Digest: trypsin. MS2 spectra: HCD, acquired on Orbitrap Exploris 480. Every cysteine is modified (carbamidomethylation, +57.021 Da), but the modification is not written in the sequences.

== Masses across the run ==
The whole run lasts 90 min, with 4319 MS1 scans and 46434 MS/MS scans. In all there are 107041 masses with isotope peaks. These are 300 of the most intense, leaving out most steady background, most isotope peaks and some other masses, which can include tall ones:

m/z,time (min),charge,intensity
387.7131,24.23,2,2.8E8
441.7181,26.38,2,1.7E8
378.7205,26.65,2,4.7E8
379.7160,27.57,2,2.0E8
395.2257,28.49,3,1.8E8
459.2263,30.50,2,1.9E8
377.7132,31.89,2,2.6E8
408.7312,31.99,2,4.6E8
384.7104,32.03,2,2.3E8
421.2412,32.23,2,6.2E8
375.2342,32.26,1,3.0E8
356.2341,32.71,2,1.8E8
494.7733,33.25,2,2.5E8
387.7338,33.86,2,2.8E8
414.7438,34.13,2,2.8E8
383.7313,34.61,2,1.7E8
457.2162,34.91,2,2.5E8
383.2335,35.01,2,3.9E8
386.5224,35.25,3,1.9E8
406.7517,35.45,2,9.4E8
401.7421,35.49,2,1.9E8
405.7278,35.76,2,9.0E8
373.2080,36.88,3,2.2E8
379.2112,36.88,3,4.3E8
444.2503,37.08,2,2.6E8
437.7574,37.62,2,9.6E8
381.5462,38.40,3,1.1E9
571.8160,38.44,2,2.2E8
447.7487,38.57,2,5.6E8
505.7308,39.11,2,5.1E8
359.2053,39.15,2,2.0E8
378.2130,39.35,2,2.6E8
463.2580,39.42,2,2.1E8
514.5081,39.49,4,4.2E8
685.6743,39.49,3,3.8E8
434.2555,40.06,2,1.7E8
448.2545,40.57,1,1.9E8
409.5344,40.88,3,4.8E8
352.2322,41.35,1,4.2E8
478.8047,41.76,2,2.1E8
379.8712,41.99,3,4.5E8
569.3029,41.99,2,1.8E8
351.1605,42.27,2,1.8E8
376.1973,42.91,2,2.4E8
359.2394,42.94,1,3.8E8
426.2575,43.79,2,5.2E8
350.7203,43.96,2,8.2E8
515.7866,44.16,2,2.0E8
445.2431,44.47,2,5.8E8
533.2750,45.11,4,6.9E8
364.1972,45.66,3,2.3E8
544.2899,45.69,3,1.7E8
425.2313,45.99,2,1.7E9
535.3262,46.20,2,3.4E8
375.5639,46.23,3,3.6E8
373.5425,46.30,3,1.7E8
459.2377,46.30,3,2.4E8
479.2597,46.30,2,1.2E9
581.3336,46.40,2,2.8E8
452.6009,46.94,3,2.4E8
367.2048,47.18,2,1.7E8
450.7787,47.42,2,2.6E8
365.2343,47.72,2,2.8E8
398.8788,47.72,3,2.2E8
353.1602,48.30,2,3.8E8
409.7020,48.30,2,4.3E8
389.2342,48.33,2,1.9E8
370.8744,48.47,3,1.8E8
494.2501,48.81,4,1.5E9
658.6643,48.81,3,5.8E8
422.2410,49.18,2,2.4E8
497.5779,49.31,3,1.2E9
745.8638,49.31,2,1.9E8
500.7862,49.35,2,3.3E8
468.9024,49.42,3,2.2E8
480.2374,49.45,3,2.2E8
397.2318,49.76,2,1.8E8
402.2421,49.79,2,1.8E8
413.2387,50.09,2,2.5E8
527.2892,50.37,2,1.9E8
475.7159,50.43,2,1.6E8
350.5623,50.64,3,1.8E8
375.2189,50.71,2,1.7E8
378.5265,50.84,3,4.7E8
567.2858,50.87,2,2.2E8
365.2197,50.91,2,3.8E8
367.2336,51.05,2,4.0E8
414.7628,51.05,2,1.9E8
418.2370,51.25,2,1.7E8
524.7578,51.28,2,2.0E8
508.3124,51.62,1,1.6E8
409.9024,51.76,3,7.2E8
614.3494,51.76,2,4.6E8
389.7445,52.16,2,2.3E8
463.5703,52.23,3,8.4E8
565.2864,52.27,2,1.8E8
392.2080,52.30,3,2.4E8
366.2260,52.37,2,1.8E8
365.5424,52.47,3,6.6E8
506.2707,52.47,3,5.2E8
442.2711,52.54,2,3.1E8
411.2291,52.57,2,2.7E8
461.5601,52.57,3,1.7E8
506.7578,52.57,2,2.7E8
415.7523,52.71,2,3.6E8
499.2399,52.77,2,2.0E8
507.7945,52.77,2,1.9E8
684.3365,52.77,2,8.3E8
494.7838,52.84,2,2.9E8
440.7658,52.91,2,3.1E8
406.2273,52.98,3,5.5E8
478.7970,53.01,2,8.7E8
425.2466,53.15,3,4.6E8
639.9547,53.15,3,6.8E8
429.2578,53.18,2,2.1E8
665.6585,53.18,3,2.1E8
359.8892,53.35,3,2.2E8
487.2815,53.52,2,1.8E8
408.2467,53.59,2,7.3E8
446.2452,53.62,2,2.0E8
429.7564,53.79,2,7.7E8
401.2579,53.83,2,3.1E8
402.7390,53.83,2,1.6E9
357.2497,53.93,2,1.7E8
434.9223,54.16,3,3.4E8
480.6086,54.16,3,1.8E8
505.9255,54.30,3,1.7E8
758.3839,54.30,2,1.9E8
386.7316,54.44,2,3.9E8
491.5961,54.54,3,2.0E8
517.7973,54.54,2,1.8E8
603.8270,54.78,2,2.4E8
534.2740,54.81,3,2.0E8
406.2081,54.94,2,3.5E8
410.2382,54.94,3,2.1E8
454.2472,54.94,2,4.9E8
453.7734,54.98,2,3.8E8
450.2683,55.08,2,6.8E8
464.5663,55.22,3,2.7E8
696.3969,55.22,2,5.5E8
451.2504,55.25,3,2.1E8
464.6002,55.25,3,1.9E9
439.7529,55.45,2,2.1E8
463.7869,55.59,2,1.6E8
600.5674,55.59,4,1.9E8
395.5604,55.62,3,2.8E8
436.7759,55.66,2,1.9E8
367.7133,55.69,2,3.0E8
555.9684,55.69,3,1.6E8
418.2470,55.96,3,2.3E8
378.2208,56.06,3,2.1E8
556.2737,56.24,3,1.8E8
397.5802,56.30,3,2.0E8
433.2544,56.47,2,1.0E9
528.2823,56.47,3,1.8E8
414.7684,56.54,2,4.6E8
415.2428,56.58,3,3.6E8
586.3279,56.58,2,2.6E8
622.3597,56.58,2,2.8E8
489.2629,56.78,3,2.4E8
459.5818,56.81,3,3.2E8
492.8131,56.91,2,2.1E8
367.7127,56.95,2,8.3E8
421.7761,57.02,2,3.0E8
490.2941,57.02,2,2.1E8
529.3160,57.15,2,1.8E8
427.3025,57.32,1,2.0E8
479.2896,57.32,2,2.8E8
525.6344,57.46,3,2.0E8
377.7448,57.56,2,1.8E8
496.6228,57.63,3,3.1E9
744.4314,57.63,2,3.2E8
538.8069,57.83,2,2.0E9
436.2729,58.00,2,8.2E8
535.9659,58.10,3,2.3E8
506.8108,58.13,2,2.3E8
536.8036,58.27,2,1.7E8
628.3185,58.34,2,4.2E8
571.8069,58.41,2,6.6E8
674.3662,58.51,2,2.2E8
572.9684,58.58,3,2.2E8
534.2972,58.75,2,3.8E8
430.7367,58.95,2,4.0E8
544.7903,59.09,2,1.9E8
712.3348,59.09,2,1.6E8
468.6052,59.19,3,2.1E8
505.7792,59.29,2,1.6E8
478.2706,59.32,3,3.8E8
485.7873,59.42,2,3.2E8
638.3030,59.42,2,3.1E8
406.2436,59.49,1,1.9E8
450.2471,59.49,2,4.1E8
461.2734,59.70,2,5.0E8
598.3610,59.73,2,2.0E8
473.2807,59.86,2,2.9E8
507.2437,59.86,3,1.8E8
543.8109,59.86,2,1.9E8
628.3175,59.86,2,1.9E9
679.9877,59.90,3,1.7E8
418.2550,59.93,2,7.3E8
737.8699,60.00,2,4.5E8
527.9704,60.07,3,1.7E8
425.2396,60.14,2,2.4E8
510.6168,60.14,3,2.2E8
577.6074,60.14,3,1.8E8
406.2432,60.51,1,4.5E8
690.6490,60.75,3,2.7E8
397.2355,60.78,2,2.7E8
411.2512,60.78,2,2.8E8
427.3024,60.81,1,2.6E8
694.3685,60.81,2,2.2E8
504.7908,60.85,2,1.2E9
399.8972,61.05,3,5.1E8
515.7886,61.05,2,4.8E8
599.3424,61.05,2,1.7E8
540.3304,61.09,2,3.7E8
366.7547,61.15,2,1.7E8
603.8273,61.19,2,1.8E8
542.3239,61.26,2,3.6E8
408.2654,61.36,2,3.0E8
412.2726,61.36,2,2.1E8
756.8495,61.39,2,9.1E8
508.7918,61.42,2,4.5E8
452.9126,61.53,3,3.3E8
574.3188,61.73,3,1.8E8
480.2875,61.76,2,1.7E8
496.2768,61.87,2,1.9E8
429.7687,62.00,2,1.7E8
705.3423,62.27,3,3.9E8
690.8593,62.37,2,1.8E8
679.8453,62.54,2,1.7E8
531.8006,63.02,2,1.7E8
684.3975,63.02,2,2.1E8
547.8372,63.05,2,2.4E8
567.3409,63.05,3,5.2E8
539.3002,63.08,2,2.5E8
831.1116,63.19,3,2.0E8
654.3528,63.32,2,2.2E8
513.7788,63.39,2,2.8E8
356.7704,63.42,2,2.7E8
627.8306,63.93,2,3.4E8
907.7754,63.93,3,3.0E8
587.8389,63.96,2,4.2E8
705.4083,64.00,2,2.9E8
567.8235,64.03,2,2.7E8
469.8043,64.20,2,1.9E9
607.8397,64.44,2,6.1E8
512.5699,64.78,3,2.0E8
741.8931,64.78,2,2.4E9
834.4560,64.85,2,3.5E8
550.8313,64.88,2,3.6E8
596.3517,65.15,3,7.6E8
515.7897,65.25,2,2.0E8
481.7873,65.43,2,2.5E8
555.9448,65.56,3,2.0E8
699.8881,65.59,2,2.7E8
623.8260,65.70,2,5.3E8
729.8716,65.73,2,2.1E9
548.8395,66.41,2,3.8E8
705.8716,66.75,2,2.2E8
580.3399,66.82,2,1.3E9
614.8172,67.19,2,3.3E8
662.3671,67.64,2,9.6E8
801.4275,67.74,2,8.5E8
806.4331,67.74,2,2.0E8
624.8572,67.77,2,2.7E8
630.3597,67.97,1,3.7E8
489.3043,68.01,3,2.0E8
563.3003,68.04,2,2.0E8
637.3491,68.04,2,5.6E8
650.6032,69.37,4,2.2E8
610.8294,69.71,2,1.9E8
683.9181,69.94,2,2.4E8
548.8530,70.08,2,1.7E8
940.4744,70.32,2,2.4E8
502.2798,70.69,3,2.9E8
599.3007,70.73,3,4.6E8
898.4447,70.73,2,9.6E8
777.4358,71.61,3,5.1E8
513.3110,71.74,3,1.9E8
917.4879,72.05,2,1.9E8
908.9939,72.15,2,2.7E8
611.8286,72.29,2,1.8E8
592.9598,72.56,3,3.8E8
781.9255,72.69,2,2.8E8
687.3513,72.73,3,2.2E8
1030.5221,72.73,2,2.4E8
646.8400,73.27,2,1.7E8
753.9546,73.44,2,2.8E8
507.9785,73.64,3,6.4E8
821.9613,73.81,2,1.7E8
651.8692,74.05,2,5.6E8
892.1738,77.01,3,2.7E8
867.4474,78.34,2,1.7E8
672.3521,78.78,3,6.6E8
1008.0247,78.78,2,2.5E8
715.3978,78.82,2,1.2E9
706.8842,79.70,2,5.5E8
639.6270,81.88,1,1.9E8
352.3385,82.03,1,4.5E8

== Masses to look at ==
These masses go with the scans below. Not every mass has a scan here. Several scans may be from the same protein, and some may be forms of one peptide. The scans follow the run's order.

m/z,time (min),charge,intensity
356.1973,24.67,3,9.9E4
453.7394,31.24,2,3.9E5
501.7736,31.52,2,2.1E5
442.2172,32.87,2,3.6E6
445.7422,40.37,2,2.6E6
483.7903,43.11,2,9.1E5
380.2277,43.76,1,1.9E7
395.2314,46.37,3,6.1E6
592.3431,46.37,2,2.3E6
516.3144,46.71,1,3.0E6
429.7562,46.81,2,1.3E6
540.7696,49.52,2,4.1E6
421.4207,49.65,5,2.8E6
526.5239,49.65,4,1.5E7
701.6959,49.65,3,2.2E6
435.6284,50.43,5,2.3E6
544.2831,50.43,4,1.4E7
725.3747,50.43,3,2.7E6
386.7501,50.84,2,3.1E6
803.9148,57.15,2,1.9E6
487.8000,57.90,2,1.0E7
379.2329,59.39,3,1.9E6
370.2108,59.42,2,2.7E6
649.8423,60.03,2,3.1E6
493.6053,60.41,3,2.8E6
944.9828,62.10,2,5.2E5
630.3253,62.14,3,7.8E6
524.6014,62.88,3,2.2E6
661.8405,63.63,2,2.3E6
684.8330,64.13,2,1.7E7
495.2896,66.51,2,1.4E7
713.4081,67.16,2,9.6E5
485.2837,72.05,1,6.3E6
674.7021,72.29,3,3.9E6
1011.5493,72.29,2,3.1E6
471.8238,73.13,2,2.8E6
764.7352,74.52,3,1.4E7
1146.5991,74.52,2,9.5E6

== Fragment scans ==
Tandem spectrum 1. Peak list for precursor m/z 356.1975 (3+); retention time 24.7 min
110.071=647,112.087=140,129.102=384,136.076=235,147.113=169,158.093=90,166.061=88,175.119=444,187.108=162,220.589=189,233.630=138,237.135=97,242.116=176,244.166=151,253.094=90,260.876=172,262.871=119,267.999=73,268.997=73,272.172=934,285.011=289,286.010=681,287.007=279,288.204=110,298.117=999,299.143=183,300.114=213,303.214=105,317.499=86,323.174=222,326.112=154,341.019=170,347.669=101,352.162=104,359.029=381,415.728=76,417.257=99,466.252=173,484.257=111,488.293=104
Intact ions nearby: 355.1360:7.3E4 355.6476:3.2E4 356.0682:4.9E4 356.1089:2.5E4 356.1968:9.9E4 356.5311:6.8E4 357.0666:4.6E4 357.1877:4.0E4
Suggested sequence: VHDVQANKR
Confidence in the match: almost certain, 99%
Annotation: 175.119 (y1) | 303.214 (y2) | 417.257 (y3) | 488.293 (y4) | 415.728 (y7++) | 484.257 (y8++) | 323.174 (y8+++) | 237.135 (b2) | 352.162 (b3) | 158.093 (y1-NH3) | 110.071 (imm. H) | 112.087 (imm. R-NH3)

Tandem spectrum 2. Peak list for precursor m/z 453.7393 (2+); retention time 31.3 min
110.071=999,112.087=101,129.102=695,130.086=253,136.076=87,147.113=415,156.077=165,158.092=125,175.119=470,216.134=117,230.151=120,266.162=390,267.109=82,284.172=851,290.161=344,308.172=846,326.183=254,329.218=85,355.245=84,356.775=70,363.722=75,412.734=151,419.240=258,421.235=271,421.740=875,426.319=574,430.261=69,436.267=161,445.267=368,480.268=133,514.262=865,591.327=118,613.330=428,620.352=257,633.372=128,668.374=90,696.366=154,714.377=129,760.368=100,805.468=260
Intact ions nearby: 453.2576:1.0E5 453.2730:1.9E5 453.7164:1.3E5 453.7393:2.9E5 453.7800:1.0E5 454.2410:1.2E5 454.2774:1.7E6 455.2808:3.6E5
Suggested sequence: RLEDVM[Oxidation]K
Confidence in the match: almost certain, 98%
Annotation: 147.113 (y1) | 514.262 (b4) | 613.330 (b5) | 760.368 (b6) | 129.102 (y1-H2O) | 130.086 (y1-NH3) | 230.151 (y2-CH4SO) | 329.218 (y3-CH4SO) | 696.366 (b6-CH4SO) | 421.740 (p-CH4SO++) | 112.087 (imm. R-NH3)

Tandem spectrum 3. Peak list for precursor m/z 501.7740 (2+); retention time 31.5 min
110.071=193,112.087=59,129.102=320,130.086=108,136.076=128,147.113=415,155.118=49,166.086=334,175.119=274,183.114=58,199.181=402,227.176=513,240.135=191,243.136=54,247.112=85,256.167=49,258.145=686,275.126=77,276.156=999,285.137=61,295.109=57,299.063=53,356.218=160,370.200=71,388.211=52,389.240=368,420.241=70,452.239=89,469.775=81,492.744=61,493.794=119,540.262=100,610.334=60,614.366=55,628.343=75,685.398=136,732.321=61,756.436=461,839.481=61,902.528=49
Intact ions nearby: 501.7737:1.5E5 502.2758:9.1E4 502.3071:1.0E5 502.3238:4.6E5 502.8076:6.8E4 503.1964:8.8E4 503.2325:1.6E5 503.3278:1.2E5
Suggested sequence: VM[Oxidation]AAVRPDK
Confidence in the match: almost certain, 99%
Annotation: 147.113 (y1) | 614.366 (y5) | 685.398 (y6) | 756.436 (y7) | 452.239 (y8++) | 247.112 (b2) | 129.102 (y1-H2O) | 130.086 (y1-NH3) | 420.241 (y8-CH4SO++) | 183.114 (b2-CH4SO) | 469.775 (p-CH4SO++) | 112.087 (imm. R-NH3)

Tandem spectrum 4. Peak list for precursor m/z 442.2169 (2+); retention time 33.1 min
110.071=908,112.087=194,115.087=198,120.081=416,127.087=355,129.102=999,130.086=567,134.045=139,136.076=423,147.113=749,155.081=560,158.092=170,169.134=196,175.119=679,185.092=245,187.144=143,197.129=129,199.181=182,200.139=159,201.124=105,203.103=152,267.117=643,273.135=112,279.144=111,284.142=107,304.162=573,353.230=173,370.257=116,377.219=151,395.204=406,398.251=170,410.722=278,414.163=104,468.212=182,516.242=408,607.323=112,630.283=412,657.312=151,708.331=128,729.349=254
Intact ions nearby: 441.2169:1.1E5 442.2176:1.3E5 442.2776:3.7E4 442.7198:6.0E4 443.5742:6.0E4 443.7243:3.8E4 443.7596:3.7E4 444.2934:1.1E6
Suggested sequence: GPVNPDER
Confidence in the match: almost certain, 99%
Annotation: 175.119 (y1) | 304.162 (y2) | 516.242 (y4) | 630.283 (y5) | 729.349 (y6) | 155.081 (b2) | 158.092 (y1-NH3) | 127.087 (a2) | 112.087 (imm. R-NH3)

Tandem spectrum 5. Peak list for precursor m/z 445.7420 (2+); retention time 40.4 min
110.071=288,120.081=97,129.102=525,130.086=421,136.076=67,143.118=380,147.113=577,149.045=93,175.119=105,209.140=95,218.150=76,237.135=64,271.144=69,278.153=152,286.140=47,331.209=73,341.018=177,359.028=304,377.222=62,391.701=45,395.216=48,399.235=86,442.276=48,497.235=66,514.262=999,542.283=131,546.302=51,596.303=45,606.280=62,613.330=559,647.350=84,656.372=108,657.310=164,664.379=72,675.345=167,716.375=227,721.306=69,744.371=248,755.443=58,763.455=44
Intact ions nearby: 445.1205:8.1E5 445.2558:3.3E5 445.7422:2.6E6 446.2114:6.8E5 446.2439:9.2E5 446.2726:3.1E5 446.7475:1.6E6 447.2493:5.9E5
Relative to scan 2, this peptide measures about 15.99 Da lighter. Recurring here: that scan's b4, b5 and y1. Moved by the same mass: scan 2's b6 to 744.371.
Suggested sequence: RLEDVMK
Confidence in the match: highly likely, 95%
Annotation: 147.113 (y1) | 278.153 (y2) | 377.222 (y3) | 399.235 (b3) | 514.262 (b4) | 613.330 (b5) | 744.371 (b6) | 129.102 (y1-H2O) | 130.086 (y1-NH3) | 497.235 (b4-NH3) | 596.303 (b5-NH3) | 716.375 (a6)

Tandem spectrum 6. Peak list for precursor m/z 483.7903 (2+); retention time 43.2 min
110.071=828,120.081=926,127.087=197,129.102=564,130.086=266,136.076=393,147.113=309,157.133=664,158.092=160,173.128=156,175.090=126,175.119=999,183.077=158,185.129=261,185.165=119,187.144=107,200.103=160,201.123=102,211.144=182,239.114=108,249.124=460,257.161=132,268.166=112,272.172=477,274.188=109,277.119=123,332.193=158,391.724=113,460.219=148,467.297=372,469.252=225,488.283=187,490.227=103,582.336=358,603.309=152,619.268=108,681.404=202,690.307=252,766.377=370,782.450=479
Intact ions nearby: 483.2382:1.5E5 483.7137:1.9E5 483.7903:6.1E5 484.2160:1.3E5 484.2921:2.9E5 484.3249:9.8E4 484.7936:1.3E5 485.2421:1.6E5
Suggested sequence: ALTVLHAGGK
Confidence in the match: almost certain, 99%
Annotation: 147.113 (y1) | 332.193 (y4) | 469.252 (y5) | 582.336 (y6) | 681.404 (y7) | 782.450 (y8) | 185.129 (b2) | 129.102 (y1-H2O) | 130.086 (y1-NH3) | 268.166 (b3-H2O) | 157.133 (a2) | 110.071 (imm. H)

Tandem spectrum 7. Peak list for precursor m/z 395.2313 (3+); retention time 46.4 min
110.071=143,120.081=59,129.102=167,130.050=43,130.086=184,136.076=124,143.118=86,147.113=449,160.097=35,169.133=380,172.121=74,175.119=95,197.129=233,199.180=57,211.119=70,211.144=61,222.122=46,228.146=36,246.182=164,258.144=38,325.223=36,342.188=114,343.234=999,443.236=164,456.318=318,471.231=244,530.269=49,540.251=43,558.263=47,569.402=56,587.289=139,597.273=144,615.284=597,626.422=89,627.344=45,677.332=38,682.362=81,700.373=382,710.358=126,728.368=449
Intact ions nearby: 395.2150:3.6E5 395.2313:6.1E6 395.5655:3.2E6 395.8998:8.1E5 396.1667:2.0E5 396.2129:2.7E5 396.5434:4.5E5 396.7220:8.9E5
Suggested sequence: ARGGESGLIPVK
Confidence in the match: almost certain, 99%
Annotation: 147.113 (y1) | 246.182 (y2) | 343.234 (y3) | 172.121 (y3++) | 456.318 (y4) | 569.402 (y5) | 626.422 (y6) | 228.146 (b2) | 342.188 (b4) | 471.231 (b5) | 558.263 (b6) | 615.284 (b7) | 728.368 (b8) | 129.102 (y1-H2O) | 130.086 (y1-NH3) | 325.223 (y3-H2O) | 211.119 (b2-NH3) | 540.251 (b6-H2O) | 597.273 (b7-H2O) | 710.358 (b8-H2O) | 443.236 (a5) | 530.269 (a6) | 587.289 (a7) | 700.373 (a8) | 169.133 (int PV-CO) | 197.129 (int PV) | 211.144 (int IP) | 258.144 (int SGL)

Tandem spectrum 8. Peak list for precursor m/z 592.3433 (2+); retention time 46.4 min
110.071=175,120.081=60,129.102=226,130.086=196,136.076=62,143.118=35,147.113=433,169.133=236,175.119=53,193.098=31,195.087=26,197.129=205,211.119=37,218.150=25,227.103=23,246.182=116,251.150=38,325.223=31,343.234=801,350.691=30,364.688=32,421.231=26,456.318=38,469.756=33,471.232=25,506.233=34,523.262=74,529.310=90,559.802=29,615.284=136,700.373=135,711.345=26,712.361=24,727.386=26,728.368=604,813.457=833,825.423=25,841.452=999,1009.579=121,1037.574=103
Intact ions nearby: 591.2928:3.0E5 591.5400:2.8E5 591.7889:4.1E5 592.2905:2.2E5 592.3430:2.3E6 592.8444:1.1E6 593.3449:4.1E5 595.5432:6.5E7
Same neutral mass as scan 7, at another charge and at about the same time. Recurring here: scan 7's b5, b7, b8, y1, y2, y3 and y4.
Suggested sequence: ARGGESGLIPVK
Confidence in the match: almost certain, 99%
Annotation: 147.113 (y1) | 246.182 (y2) | 343.234 (y3) | 456.318 (y4) | 471.232 (b5) | 615.284 (b7) | 728.368 (b8) | 364.688 (b8++) | 841.452 (b9) | 421.231 (b9++) | 469.756 (b10++) | 1037.574 (b11) | 129.102 (y1-H2O) | 130.086 (y1-NH3) | 325.223 (y3-H2O) | 211.119 (b2-NH3) | 711.345 (b8-NH3) | 700.373 (a8) | 813.457 (a9) | 1009.579 (a11) | 169.133 (int PV-CO) | 197.129 (int PV)

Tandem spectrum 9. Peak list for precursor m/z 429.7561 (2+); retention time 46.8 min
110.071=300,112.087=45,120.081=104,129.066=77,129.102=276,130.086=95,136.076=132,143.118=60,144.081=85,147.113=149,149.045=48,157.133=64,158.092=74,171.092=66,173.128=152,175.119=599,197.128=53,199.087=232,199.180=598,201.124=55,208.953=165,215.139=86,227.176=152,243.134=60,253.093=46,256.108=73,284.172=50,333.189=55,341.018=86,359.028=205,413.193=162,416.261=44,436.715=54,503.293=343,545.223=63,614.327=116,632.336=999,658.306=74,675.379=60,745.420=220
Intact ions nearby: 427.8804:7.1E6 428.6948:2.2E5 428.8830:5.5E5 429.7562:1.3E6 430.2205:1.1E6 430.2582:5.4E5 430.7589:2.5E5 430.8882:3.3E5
Suggested sequence: IIEGLASR
Confidence in the match: almost certain, 98%
Annotation: 175.119 (y1) | 333.189 (y3) | 503.293 (y5) | 632.336 (y6) | 745.420 (y7) | 227.176 (b2) | 158.092 (y1-NH3) | 614.327 (y6-H2O) | 199.180 (a2) | 215.139 (int IE-CO) | 243.134 (int IE) | 112.087 (imm. R-NH3)

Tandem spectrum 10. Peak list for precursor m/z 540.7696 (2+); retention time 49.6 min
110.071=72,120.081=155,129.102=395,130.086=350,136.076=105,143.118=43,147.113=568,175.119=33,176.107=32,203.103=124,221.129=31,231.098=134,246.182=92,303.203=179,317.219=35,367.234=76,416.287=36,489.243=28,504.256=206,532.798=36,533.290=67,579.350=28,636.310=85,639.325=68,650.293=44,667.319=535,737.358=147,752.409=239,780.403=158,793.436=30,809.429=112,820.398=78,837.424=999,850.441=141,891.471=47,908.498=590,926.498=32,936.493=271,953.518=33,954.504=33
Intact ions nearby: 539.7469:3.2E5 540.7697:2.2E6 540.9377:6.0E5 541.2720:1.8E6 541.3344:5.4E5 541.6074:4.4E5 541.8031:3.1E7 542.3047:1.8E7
Suggested sequence: TELTFENAR
Confidence in the match: highly likely, 90%
Annotation: 175.119 (y1) | 489.243 (y4) | 636.310 (y5) | 737.358 (y6) | 850.441 (y7) | 231.098 (b2) | 203.103 (a2) | 120.081 (imm. F)

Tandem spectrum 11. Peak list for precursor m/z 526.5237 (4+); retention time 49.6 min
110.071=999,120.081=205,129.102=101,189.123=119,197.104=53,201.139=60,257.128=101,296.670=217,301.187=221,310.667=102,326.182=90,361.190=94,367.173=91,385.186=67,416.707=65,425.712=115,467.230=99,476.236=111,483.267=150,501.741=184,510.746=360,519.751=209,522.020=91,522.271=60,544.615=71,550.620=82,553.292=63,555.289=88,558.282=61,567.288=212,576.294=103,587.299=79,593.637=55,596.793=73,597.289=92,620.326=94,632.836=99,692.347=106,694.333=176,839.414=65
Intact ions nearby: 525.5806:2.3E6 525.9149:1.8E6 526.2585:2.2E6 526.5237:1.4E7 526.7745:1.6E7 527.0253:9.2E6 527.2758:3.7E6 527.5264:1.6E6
Suggested sequence: GRPATHTETSILFHTQHLG
Confidence in the match: almost certain, 99%
Annotation: 189.123 (y2) | 326.182 (y3) | 555.289 (y5) | 692.347 (y6) | 839.414 (y7) | 483.267 (b5) | 620.326 (b6) | 310.667 (b6++) | 361.190 (b7++) | 425.712 (b8++) | 476.236 (b9++) | 519.751 (b10++) | 576.294 (b11++) | 632.836 (b12++) | 550.620 (b15+++) | 197.104 (b2-NH3) | 416.707 (b8-H2O++) | 467.230 (b9-H2O++) | 510.746 (b10-H2O++) | 567.288 (b11-H2O++) | 522.020 (p-H2O++++) | 522.271 (p-NH3++++) | 367.173 (int HTQ) | 110.071 (imm. H) | 120.081 (imm. F)

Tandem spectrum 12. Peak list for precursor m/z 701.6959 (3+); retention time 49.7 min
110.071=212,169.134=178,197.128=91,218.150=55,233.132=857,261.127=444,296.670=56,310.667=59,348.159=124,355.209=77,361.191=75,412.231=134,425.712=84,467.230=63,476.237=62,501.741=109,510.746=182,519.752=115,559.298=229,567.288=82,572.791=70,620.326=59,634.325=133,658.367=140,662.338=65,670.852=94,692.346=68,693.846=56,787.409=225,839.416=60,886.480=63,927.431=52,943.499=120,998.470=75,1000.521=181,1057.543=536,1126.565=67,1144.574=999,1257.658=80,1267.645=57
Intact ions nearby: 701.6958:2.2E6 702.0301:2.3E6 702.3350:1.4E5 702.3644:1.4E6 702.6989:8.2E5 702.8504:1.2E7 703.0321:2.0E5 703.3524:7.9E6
Same neutral mass as scan 11, at another charge and at about the same time. The peaks in common include scan 11's b6, b6++, b7++, b8++, b9++, b10++, y6 and y7.
Suggested sequence: GRPATHTETSILFHTQHLG
Confidence in the match: highly likely, 90%
Annotation: 692.346 (y6) | 839.416 (y7) | 620.326 (b6) | 310.667 (b6++) | 361.191 (b7++) | 425.712 (b8++) | 476.237 (b9++) | 519.752 (b10++) | 233.132 (b5-H2O++) | 467.230 (b9-H2O++) | 510.746 (b10-H2O++) | 567.288 (b11-H2O++) | 110.071 (imm. H)

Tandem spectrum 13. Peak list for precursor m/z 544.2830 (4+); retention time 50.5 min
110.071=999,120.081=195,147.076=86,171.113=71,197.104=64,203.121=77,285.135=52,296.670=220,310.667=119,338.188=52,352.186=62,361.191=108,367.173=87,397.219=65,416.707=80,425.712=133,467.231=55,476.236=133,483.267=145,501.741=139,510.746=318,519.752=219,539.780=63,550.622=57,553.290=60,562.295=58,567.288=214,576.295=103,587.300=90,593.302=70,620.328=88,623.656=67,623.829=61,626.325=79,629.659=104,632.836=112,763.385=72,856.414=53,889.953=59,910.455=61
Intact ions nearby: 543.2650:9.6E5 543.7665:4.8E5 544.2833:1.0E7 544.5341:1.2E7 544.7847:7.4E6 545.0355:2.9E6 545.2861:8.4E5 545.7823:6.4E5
Against scan 12, the neutral mass is about 71.04 Da heavier. The peaks in common include that scan's b6, b6++, b7++, b8++, b9++ and b10++. Shifted by that mass: scan 12's y6 to 763.385 (y7 here), y7 to 910.455 (y8 here).
Suggested sequence: GRPATHTETSILFHTQHLGA
Confidence in the match: almost certain, 99%
Annotation: 147.076 (y2) | 397.219 (y4) | 626.325 (y6) | 763.385 (y7) | 910.455 (y8) | 483.267 (b5) | 620.328 (b6) | 310.667 (b6++) | 361.191 (b7++) | 425.712 (b8++) | 476.236 (b9++) | 519.752 (b10++) | 576.295 (b11++) | 632.836 (b12++) | 550.622 (b15+++) | 593.302 (b16+++) | 197.104 (b2-NH3) | 352.186 (b7-H2O++) | 416.707 (b8-H2O++) | 467.231 (b9-H2O++) | 510.746 (b10-H2O++) | 567.288 (b11-H2O++) | 623.829 (b12-H2O++) | 539.780 (p-H2O++++) | 171.113 (int LG) | 285.135 (int FH) | 367.173 (int HTQ) | 110.071 (imm. H) | 120.081 (imm. F)

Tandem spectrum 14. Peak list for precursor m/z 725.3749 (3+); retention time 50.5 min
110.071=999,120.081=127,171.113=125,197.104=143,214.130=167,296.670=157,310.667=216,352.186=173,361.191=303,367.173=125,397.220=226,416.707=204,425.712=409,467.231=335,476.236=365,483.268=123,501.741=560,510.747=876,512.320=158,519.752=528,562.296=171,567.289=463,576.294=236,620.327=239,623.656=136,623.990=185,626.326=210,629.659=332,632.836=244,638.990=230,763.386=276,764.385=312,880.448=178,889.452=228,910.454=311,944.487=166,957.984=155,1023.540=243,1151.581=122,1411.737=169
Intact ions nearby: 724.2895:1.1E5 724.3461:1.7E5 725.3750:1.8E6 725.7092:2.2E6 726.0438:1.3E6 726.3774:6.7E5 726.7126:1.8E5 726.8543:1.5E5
The same neutral mass as scan 13, in a different charge state and at about the same time. The peaks in common include scan 13's b9++, b10++, b11++, b12++, y4, y6, y7 and y8.
Suggested sequence: GRPATHTETSILFHTQHLGA
Confidence in the match: almost certain, 99%
Annotation: 397.220 (y4) | 626.326 (y6) | 763.386 (y7) | 910.454 (y8) | 1023.540 (y9) | 214.130 (b2) | 483.268 (b5) | 620.327 (b6) | 310.667 (b6++) | 361.191 (b7++) | 425.712 (b8++) | 476.236 (b9++) | 519.752 (b10++) | 1151.581 (b11) | 576.294 (b11++) | 632.836 (b12++) | 1411.737 (b13) | 889.452 (b16++) | 957.984 (b17++) | 197.104 (b2-NH3) | 352.186 (b7-H2O++) | 416.707 (b8-H2O++) | 467.231 (b9-H2O++) | 510.747 (b10-H2O++) | 567.289 (b11-H2O++) | 880.448 (b16-H2O++) | 171.113 (int LG) | 367.173 (int HTQ) | 110.071 (imm. H) | 120.081 (imm. F)

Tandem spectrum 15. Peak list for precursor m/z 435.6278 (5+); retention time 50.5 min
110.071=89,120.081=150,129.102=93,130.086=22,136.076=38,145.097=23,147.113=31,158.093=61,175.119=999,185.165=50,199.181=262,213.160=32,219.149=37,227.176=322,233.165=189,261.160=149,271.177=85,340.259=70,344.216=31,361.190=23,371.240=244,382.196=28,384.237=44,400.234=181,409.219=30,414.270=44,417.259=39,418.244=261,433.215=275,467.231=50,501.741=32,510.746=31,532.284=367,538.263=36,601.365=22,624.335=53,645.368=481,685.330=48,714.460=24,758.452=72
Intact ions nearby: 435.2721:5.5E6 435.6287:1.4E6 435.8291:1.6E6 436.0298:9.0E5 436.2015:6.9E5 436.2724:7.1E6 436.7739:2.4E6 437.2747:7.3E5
Suggested sequence: GRPATHTETSILFHTQHLGA
Confidence in the match: about even, 55%
Also possible: something unlisted - about even, 45%
Annotation: 382.196 (y7++) | 361.190 (b7++) | 467.231 (b9-H2O++) | 510.746 (b10-H2O++) | 110.071 (imm. H) | 120.081 (imm. F)

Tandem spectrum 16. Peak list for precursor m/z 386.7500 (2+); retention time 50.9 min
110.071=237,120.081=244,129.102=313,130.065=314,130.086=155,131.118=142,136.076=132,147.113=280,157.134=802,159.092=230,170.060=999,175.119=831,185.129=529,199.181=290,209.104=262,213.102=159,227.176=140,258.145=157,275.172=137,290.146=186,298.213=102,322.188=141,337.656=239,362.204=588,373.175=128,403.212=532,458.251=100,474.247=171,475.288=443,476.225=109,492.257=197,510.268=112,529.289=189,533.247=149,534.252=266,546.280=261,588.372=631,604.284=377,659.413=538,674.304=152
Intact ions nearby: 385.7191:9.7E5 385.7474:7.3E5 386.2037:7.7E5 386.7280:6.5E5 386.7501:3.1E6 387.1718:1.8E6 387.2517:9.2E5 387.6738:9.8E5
Suggested sequence: LALLSQK
Confidence in the match: almost certain, 99%
Annotation: 147.113 (y1) | 275.172 (y2) | 362.204 (y3) | 475.288 (y4) | 588.372 (y5) | 659.413 (y6) | 185.129 (b2) | 298.213 (b3) | 129.102 (y1-H2O) | 130.086 (y1-NH3) | 258.145 (y2-NH3) | 157.134 (a2)

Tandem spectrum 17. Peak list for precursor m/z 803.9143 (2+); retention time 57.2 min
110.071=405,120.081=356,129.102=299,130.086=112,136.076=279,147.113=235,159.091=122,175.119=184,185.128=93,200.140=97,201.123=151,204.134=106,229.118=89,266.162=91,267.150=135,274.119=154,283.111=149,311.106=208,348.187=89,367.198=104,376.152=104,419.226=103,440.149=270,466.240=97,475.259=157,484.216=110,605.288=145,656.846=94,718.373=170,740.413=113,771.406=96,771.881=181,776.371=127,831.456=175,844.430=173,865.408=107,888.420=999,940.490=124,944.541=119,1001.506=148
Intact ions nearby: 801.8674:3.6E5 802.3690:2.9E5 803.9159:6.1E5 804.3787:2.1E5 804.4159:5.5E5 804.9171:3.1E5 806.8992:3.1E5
Suggested sequence: FFSGSHLILGEAGSGK
Confidence in the match: almost certain, 99%
Annotation: 147.113 (y1) | 204.134 (y2) | 348.187 (y4) | 419.226 (y5) | 605.288 (y7) | 718.373 (y8) | 831.456 (y9) | 944.541 (y10) | 656.846 (y14++) | 776.371 (b7) | 129.102 (y1-H2O) | 130.086 (y1-NH3) | 267.150 (a2) | 110.071 (imm. H) | 120.081 (imm. F)

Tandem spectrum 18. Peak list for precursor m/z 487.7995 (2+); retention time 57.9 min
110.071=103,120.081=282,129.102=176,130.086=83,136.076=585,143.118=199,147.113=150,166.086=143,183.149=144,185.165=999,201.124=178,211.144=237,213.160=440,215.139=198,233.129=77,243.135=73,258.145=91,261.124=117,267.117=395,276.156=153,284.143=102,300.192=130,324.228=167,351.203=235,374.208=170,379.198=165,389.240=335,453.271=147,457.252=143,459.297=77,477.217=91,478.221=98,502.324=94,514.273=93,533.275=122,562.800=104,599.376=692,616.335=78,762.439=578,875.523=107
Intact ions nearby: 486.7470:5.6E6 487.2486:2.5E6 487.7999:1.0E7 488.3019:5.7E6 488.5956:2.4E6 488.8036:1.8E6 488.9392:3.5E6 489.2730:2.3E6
Suggested sequence: VLYPIIEK
Confidence in the match: almost certain, 99%
Annotation: 147.113 (y1) | 276.156 (y2) | 389.240 (y3) | 502.324 (y4) | 599.376 (y5) | 300.192 (y5++) | 762.439 (y6) | 875.523 (y7) | 213.160 (b2) | 129.102 (y1-H2O) | 130.086 (y1-NH3) | 258.145 (y2-H2O) | 185.165 (a2) | 183.149 (int PI-CO) | 211.144 (int PI) | 215.139 (int IE-CO) | 233.129 (int YP-CO) | 243.135 (int IE) | 261.124 (int YP) | 324.228 (int PII) | 374.208 (int LYP) | 453.271 (int PIIE) | 136.076 (imm. Y)

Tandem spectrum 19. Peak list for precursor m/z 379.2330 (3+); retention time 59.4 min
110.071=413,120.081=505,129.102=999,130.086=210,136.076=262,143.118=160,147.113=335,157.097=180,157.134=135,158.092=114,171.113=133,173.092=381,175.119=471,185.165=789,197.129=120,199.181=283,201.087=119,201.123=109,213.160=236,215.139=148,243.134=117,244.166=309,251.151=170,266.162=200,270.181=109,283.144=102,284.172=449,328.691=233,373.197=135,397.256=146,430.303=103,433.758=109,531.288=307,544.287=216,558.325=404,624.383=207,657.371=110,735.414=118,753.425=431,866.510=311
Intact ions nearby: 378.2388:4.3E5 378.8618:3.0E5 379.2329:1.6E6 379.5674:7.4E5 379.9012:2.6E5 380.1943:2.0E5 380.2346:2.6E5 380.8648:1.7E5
Suggested sequence: IGVIENLLHK
Confidence in the match: almost certain, 99%
Annotation: 147.113 (y1) | 284.172 (y2) | 397.256 (y3) | 624.383 (y5) | 753.425 (y6) | 866.510 (y7) | 433.758 (y7++) | 171.113 (b2) | 270.181 (b3) | 129.102 (y1-H2O) | 130.086 (y1-NH3) | 266.162 (y2-H2O) | 735.414 (y6-H2O) | 143.118 (a2) | 110.071 (imm. H)

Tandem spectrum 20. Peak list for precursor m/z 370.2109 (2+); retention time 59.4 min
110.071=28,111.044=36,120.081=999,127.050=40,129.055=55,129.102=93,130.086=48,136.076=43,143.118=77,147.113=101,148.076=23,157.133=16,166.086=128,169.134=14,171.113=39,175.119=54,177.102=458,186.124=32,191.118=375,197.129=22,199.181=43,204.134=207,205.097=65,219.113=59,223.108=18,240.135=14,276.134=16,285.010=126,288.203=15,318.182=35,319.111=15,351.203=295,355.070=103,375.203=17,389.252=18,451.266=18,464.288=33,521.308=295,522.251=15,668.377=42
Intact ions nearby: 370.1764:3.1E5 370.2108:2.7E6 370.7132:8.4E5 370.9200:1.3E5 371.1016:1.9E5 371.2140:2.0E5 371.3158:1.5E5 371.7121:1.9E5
Suggested sequence: AFGIFGK
Confidence in the match: almost certain, 99%
Annotation: 147.113 (y1) | 204.134 (y2) | 351.203 (y3) | 464.288 (y4) | 521.308 (y5) | 668.377 (y6) | 219.113 (b2) | 276.134 (b3) | 129.102 (y1-H2O) | 130.086 (y1-NH3) | 186.124 (y2-H2O) | 191.118 (a2) | 143.118 (int GI-CO) | 171.113 (int GI) | 177.102 (int FG-CO) | 205.097 (int FG) | 318.182 (int FGI) | 375.203 (int GIFG) | 120.081 (imm. F)

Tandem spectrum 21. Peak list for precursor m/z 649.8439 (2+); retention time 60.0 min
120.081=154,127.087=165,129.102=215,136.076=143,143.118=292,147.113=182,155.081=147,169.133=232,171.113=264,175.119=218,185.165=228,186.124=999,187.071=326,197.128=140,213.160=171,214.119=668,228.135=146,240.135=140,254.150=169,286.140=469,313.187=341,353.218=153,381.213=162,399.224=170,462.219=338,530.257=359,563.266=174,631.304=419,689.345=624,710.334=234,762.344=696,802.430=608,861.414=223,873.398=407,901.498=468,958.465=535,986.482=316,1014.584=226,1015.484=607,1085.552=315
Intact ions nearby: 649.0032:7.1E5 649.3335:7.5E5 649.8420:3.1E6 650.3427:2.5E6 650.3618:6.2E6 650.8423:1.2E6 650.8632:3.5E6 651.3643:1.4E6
Suggested sequence: GLLGPVMTPEER
Confidence in the match: almost certain, 99%
Annotation: 175.119 (y1) | 530.257 (y4) | 631.304 (y5) | 762.344 (y6) | 861.414 (y7) | 958.465 (y8) | 1015.484 (y9) | 171.113 (b2) | 143.118 (a2) | 254.150 (int GPV)
Further peaks fit a co-eluting peptide: EGVIVLGAVADEK, charge 2, m/z 650.36; its peaks: 147.113 (y1) | 187.071 (b2) | 286.140 (b3) | 399.224 (b4) | 462.219 (y4) | 689.345 (y7) | 802.430 (y8) | 901.498 (y9) | 1014.584 (y10)

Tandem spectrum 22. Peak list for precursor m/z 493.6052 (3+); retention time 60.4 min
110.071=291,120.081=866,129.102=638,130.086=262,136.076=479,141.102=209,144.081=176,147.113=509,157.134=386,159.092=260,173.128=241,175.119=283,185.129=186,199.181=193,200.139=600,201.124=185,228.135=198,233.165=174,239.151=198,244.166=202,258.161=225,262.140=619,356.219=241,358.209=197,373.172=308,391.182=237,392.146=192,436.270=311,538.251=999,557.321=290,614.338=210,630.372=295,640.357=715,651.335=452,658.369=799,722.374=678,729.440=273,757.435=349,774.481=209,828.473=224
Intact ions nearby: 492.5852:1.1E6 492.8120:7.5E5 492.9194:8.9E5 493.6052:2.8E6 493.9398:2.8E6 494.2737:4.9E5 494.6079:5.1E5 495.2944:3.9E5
Suggested sequence: VRPFGTVAIFEDK
Confidence in the match: almost certain, 99%
Annotation: 147.113 (y1) | 262.140 (y2) | 391.182 (y3) | 538.251 (y4) | 651.335 (y5) | 722.374 (y6) | 557.321 (b5) | 658.369 (b6) | 757.435 (b7) | 828.473 (b8) | 129.102 (y1-H2O) | 130.086 (y1-NH3) | 373.172 (y3-H2O) | 239.151 (b2-NH3) | 120.081 (b2-NH3++) | 640.357 (b6-H2O) | 630.372 (a6) | 729.440 (a7) | 157.134 (int AI-CO) | 173.128 (int TV-CO) | 185.129 (int AI) | 201.124 (int TV) | 392.146 (int FED)

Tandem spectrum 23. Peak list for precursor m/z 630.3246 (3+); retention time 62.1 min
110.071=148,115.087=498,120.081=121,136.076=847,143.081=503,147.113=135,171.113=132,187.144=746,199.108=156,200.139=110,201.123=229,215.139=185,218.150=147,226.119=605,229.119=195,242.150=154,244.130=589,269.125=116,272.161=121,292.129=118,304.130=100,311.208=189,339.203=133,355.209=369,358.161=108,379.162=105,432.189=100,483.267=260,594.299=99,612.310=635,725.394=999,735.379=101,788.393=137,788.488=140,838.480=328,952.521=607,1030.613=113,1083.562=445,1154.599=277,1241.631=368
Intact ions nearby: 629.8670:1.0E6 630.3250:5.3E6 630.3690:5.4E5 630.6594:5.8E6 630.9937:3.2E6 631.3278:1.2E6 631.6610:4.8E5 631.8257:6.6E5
Suggested sequence: AATLGAYSAMNIIEQHAK
Confidence in the match: almost certain, 99%
Annotation: 147.113 (y1) | 218.150 (y2) | 355.209 (y3) | 483.267 (y4) | 612.310 (y5) | 725.394 (y6) | 838.480 (y7) | 952.521 (y8) | 1083.562 (y9) | 1154.599 (y10) | 1241.631 (y11) | 143.081 (b2) | 244.130 (b3) | 200.139 (y2-H2O) | 201.123 (y2-NH3) | 594.299 (y5-H2O) | 226.119 (b3-H2O) | 339.203 (b4-H2O) | 788.393 (b9-H2O) | 115.087 (a2) | 171.113 (int LG) | 187.144 (int TL-CO) | 215.139 (int TL) | 242.150 (int LGA) | 272.161 (int TLG) | 292.129 (int GAY) | 379.162 (int GAYS) | 110.071 (imm. H) | 136.076 (imm. Y)

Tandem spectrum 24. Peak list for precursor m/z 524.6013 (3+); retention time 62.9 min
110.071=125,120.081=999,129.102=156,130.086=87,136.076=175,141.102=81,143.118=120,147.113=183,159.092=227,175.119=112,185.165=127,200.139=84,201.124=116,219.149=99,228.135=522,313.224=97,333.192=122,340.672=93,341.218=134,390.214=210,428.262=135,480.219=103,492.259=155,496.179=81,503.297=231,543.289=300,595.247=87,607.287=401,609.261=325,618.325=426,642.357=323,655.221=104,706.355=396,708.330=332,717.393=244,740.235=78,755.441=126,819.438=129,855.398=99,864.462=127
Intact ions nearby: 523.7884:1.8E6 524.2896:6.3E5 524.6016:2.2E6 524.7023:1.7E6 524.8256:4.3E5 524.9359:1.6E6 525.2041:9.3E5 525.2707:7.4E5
Suggested sequence: INHDEVFVDLGWK
Confidence in the match: almost certain, 99%
Annotation: 147.113 (y1) | 333.192 (y2) | 390.214 (y3) | 503.297 (y4) | 618.325 (y5) | 717.393 (y6) | 864.462 (y7) | 228.135 (b2) | 480.219 (b4) | 609.261 (b5) | 708.330 (b6) | 855.398 (b7) | 129.102 (y1-H2O) | 130.086 (y1-NH3) | 200.139 (a2) | 496.179 (int NHDE) | 110.071 (imm. H) | 120.081 (imm. F) | 159.092 (imm. W)

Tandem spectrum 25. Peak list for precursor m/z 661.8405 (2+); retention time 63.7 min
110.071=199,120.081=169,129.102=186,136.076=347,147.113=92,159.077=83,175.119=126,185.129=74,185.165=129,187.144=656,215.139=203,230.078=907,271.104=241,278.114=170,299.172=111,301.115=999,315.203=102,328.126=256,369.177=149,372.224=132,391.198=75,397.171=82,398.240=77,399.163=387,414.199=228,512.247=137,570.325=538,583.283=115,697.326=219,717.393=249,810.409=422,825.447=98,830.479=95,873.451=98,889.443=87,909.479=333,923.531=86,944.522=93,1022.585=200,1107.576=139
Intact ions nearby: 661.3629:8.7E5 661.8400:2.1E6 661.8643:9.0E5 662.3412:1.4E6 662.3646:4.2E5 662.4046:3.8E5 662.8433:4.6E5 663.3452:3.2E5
Suggested sequence: DNALVLNAIAGHD
Confidence in the match: almost certain, 99%
From: Glutamyl-tRNA(Gln) amidotransferase subunit A (gatA, A0A857DIK4)
Annotation: 271.104 (y2) | 328.126 (y3) | 399.163 (y4) | 512.247 (y5) | 583.283 (y6) | 697.326 (y7) | 810.409 (y8) | 909.479 (y9) | 230.078 (b2) | 301.115 (b3) | 414.199 (b4) | 397.171 (b4-NH3) | 185.129 (int AL) | 299.172 (int NAL) | 398.240 (int NALV) | 110.071 (imm. H)

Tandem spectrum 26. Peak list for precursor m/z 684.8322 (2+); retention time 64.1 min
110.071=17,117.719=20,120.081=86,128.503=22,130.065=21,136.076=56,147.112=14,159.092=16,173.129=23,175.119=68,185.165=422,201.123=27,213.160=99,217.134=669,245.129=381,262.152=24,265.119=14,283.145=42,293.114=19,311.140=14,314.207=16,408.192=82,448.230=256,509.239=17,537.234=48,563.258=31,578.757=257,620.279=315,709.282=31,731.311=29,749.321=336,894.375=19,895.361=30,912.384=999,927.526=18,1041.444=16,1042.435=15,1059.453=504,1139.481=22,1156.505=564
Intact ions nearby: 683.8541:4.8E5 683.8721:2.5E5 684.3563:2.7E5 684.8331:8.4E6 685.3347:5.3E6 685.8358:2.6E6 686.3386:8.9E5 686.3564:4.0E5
Suggested sequence: VIPFYEGDWSR
Confidence in the match: almost certain, 99%
Annotation: 175.119 (y1) | 262.152 (y2) | 448.230 (y3) | 563.258 (y4) | 620.279 (y5) | 749.321 (y6) | 912.384 (y7) | 1059.453 (y8) | 1156.505 (y9) | 578.757 (y9++) | 213.160 (b2) | 731.311 (y6-H2O) | 894.375 (y7-H2O) | 895.361 (y7-NH3) | 1041.444 (y8-H2O) | 1042.435 (y8-NH3) | 1139.481 (y9-NH3) | 185.165 (a2) | 217.134 (int PF-CO) | 245.129 (int PF) | 265.119 (int YE-CO) | 283.145 (int FY-CO) | 293.114 (int YE) | 311.140 (int FY) | 408.192 (int PFY) | 537.234 (int PFYE) | 709.282 (int PFYEGD) | 120.081 (imm. F) | 136.076 (imm. Y) | 159.092 (imm. W)

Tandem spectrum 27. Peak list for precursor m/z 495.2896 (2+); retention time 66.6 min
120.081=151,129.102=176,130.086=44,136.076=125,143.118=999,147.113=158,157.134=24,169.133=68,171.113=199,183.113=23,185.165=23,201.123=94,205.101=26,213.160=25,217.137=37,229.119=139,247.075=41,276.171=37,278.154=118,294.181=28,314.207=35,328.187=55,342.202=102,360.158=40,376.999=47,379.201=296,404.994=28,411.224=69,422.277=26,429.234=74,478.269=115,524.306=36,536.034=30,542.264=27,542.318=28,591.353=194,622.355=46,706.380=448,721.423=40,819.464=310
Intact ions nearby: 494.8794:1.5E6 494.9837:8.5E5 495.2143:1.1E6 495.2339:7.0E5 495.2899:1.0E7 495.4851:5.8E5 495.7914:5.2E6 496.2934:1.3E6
Suggested sequence: GIIDLVTMK
Confidence in the match: almost certain, 99%
Annotation: 147.113 (y1) | 278.154 (y2) | 379.201 (y3) | 478.269 (y4) | 591.353 (y5) | 706.380 (y6) | 819.464 (y7) | 171.113 (b2) | 129.102 (y1-H2O) | 130.086 (y1-NH3) | 143.118 (a2) | 183.113 (int VT-H2O) | 185.165 (int LV-CO) | 201.123 (int VT) | 213.160 (int LV) | 229.119 (int ID) | 314.207 (int LVT) | 328.187 (int DLV) | 342.202 (int IID) | 429.234 (int DLVT)

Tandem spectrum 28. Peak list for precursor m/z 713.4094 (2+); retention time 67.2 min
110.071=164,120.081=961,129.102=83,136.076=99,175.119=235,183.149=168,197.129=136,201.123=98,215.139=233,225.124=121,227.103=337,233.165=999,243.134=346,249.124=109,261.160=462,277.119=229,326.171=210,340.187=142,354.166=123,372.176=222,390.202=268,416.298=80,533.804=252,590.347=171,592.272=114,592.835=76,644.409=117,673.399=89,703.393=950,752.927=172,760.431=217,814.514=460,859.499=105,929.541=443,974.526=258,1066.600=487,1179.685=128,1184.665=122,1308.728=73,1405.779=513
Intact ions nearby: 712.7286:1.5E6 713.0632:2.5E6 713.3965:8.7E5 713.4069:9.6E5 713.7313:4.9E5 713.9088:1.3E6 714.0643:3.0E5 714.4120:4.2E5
Suggested sequence: AGLPIDVSGLTINR
Confidence in the match: highly likely, 90%
Annotation: 175.119 (y1) | 673.399 (y6) | 760.431 (y7) | 859.499 (y8) | 974.526 (y9) | 1184.665 (y11) | 592.835 (y11++)

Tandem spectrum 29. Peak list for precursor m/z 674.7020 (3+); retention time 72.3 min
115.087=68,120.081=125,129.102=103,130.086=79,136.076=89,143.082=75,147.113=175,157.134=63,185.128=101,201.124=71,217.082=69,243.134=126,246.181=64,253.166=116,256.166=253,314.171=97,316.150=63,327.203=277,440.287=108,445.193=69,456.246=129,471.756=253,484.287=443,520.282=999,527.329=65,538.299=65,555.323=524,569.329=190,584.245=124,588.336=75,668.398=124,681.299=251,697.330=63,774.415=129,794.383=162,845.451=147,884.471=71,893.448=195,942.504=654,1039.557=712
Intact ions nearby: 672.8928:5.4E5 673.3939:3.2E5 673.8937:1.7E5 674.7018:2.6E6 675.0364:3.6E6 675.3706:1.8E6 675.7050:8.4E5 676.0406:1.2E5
Suggested sequence: AAIALEVTDVPPAWNDIVK
Confidence in the match: almost certain, 99%
Annotation: 147.113 (y1) | 246.181 (y2) | 588.336 (y5) | 774.415 (y6) | 845.451 (y7) | 942.504 (y8) | 471.756 (y8++) | 1039.557 (y9) | 520.282 (y9++) | 143.082 (b2) | 256.166 (b3) | 327.203 (b4) | 440.287 (b5) | 569.329 (b6) | 668.398 (b7) | 884.471 (b9) | 129.102 (y1-H2O) | 130.086 (y1-NH3) | 115.087 (a2) | 157.134 (int AI-CO) | 185.128 (int AI) | 201.124 (int VT) | 217.082 (int TD) | 243.134 (int LE) | 314.171 (int ALE) | 316.150 (int VTD) | 445.193 (int EVTD) | 584.245 (int PAWND) | 681.299 (int PPAWND) | 697.330 (int PAWNDI)

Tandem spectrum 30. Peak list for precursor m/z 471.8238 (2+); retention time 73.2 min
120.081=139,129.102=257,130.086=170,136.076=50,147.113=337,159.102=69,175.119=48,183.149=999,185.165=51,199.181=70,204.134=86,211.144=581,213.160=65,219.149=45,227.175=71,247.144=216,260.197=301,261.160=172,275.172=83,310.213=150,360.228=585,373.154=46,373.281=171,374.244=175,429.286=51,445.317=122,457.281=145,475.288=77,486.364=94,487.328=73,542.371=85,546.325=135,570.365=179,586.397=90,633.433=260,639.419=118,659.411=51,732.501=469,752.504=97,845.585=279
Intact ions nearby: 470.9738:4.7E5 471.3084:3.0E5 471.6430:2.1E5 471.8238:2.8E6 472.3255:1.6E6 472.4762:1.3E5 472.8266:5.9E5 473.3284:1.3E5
Suggested sequence: PLVFLILK
Confidence in the match: almost certain, 99%
Annotation: 147.113 (y1) | 260.197 (y2) | 373.281 (y3) | 486.364 (y4) | 633.433 (y5) | 732.501 (y6) | 845.585 (y7) | 211.144 (b2) | 310.213 (b3) | 457.281 (b4) | 570.365 (b5) | 129.102 (y1-H2O) | 130.086 (y1-NH3) | 183.149 (a2) | 429.286 (a4) | 542.371 (a5) | 185.165 (int LV-CO) | 199.181 (int LI-CO) | 213.160 (int LV) | 219.149 (int VF-CO) | 227.175 (int LI) | 247.144 (int VF) | 261.160 (int FL) | 360.228 (int LVF) | 374.244 (int FLI) | 487.328 (int FLIL) | 120.081 (imm. F)

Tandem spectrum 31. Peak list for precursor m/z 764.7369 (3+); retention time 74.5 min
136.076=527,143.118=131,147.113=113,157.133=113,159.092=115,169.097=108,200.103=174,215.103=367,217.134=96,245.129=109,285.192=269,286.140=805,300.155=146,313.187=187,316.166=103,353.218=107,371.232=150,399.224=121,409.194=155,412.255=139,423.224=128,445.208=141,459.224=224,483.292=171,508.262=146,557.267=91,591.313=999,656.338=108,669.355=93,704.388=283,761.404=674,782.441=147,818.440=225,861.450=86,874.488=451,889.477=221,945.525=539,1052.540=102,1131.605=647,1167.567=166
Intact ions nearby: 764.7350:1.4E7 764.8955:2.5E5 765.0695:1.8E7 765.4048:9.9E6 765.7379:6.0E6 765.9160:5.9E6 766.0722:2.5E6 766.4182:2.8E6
Suggested sequence: AAGIVAIDAPFVDYANIPAFEK
Confidence in the match: almost certain, 99%
Annotation: 147.113 (y1) | 423.224 (y3) | 591.313 (y5) | 818.440 (y7) | 889.477 (y8) | 1052.540 (y9) | 1167.567 (y10) | 200.103 (b3) | 313.187 (b4) | 412.255 (b5) | 483.292 (b6) | 782.441 (b9) | 285.192 (a4) | 300.155 (int AID) | 316.166 (int APF) | 445.208 (int PAFE) | 459.224 (int PFVD) | 136.076 (imm. Y)
Further peaks fit a co-eluting peptide: VDAIWAIGPVVMMK, charge 2, m/z 765.42; its peaks: 215.103 (b2) | 286.140 (b3) | 399.224 (b4) | 409.194 (y3) | 508.262 (y4) | 656.338 (b6) | 704.388 (y6) | 761.404 (y7) | 874.488 (y8) | 945.525 (y9) | 1131.605 (y10)

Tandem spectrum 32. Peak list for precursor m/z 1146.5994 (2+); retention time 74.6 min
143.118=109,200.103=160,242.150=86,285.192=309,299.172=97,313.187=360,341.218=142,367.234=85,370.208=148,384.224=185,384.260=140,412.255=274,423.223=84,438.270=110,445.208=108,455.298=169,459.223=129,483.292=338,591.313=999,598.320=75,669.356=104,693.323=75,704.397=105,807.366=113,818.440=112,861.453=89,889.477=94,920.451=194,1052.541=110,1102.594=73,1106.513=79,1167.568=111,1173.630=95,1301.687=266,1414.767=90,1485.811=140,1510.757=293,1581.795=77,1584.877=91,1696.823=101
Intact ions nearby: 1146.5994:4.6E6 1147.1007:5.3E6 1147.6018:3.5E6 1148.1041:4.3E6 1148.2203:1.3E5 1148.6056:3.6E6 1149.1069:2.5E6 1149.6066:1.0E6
Same neutral mass as scan 31, in a different charge state and at about the same time. Shared peaks include scan 31's b5, b6, y3, y5, y7, y8, y9 and y10.
Suggested sequence: AAGIVAIDAPFVDYANIPAFEK
Confidence in the match: almost certain, 99%
Annotation: 423.223 (y3) | 591.313 (y5) | 704.397 (y6) | 818.440 (y7) | 889.477 (y8) | 1052.541 (y9) | 1167.568 (y10) | 1510.757 (y13) | 1581.795 (y14) | 1696.823 (y15) | 200.103 (b3) | 313.187 (b4) | 412.255 (b5) | 483.292 (b6) | 285.192 (a4) | 384.260 (a5) | 455.298 (a6) | 242.150 (int AGI) | 299.172 (int ANI) | 341.218 (int AGIV) | 445.208 (int PAFE) | 459.223 (int PFVD) | 693.323 (int PFVDYA)

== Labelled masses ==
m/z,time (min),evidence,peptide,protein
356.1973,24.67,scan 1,VHDVQANKR,-
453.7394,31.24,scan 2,RLEDVM[Oxidation]K,-
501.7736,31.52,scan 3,VM[Oxidation]AAVRPDK,-
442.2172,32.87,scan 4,GPVNPDER,-
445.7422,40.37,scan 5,RLEDVMK,-
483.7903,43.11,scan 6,ALTVLHAGGK,-
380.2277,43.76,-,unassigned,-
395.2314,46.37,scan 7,ARGGESGLIPVK,-
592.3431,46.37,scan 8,ARGGESGLIPVK,-
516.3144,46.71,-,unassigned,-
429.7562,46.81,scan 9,IIEGLASR,-
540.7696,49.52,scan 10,TELTFENAR,-
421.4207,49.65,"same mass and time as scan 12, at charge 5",GRPATHTETSILFHTQHLG,-
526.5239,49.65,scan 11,GRPATHTETSILFHTQHLG,-
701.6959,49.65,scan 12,GRPATHTETSILFHTQHLG,-
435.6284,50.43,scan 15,GRPATHTETSILFHTQHLGA (uncertain),-
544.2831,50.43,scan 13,GRPATHTETSILFHTQHLGA,-
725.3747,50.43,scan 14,GRPATHTETSILFHTQHLGA,-
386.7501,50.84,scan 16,LALLSQK,-
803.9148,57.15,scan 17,FFSGSHLILGEAGSGK,-
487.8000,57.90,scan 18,VLYPIIEK,-
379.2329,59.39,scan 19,IGVIENLLHK,-
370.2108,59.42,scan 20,AFGIFGK,-
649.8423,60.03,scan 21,GLLGPVMTPEER,-
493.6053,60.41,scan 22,VRPFGTVAIFEDK,-
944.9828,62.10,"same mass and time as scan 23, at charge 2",AATLGAYSAMNIIEQHAK,-
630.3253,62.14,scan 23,AATLGAYSAMNIIEQHAK,-
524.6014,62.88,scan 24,INHDEVFVDLGWK,-
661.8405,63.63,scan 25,DNALVLNAIAGHD,gatA
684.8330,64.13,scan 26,VIPFYEGDWSR,-
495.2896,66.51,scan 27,GIIDLVTMK,-
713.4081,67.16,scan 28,AGLPIDVSGLTINR,-
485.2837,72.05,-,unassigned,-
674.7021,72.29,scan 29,AAIALEVTDVPPAWNDIVK,-
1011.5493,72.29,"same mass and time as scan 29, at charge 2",AAIALEVTDVPPAWNDIVK,-
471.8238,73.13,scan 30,PLVFLILK,-
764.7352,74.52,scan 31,AAGIVAIDAPFVDYANIPAFEK,-
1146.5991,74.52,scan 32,AAGIVAIDAPFVDYANIPAFEK,-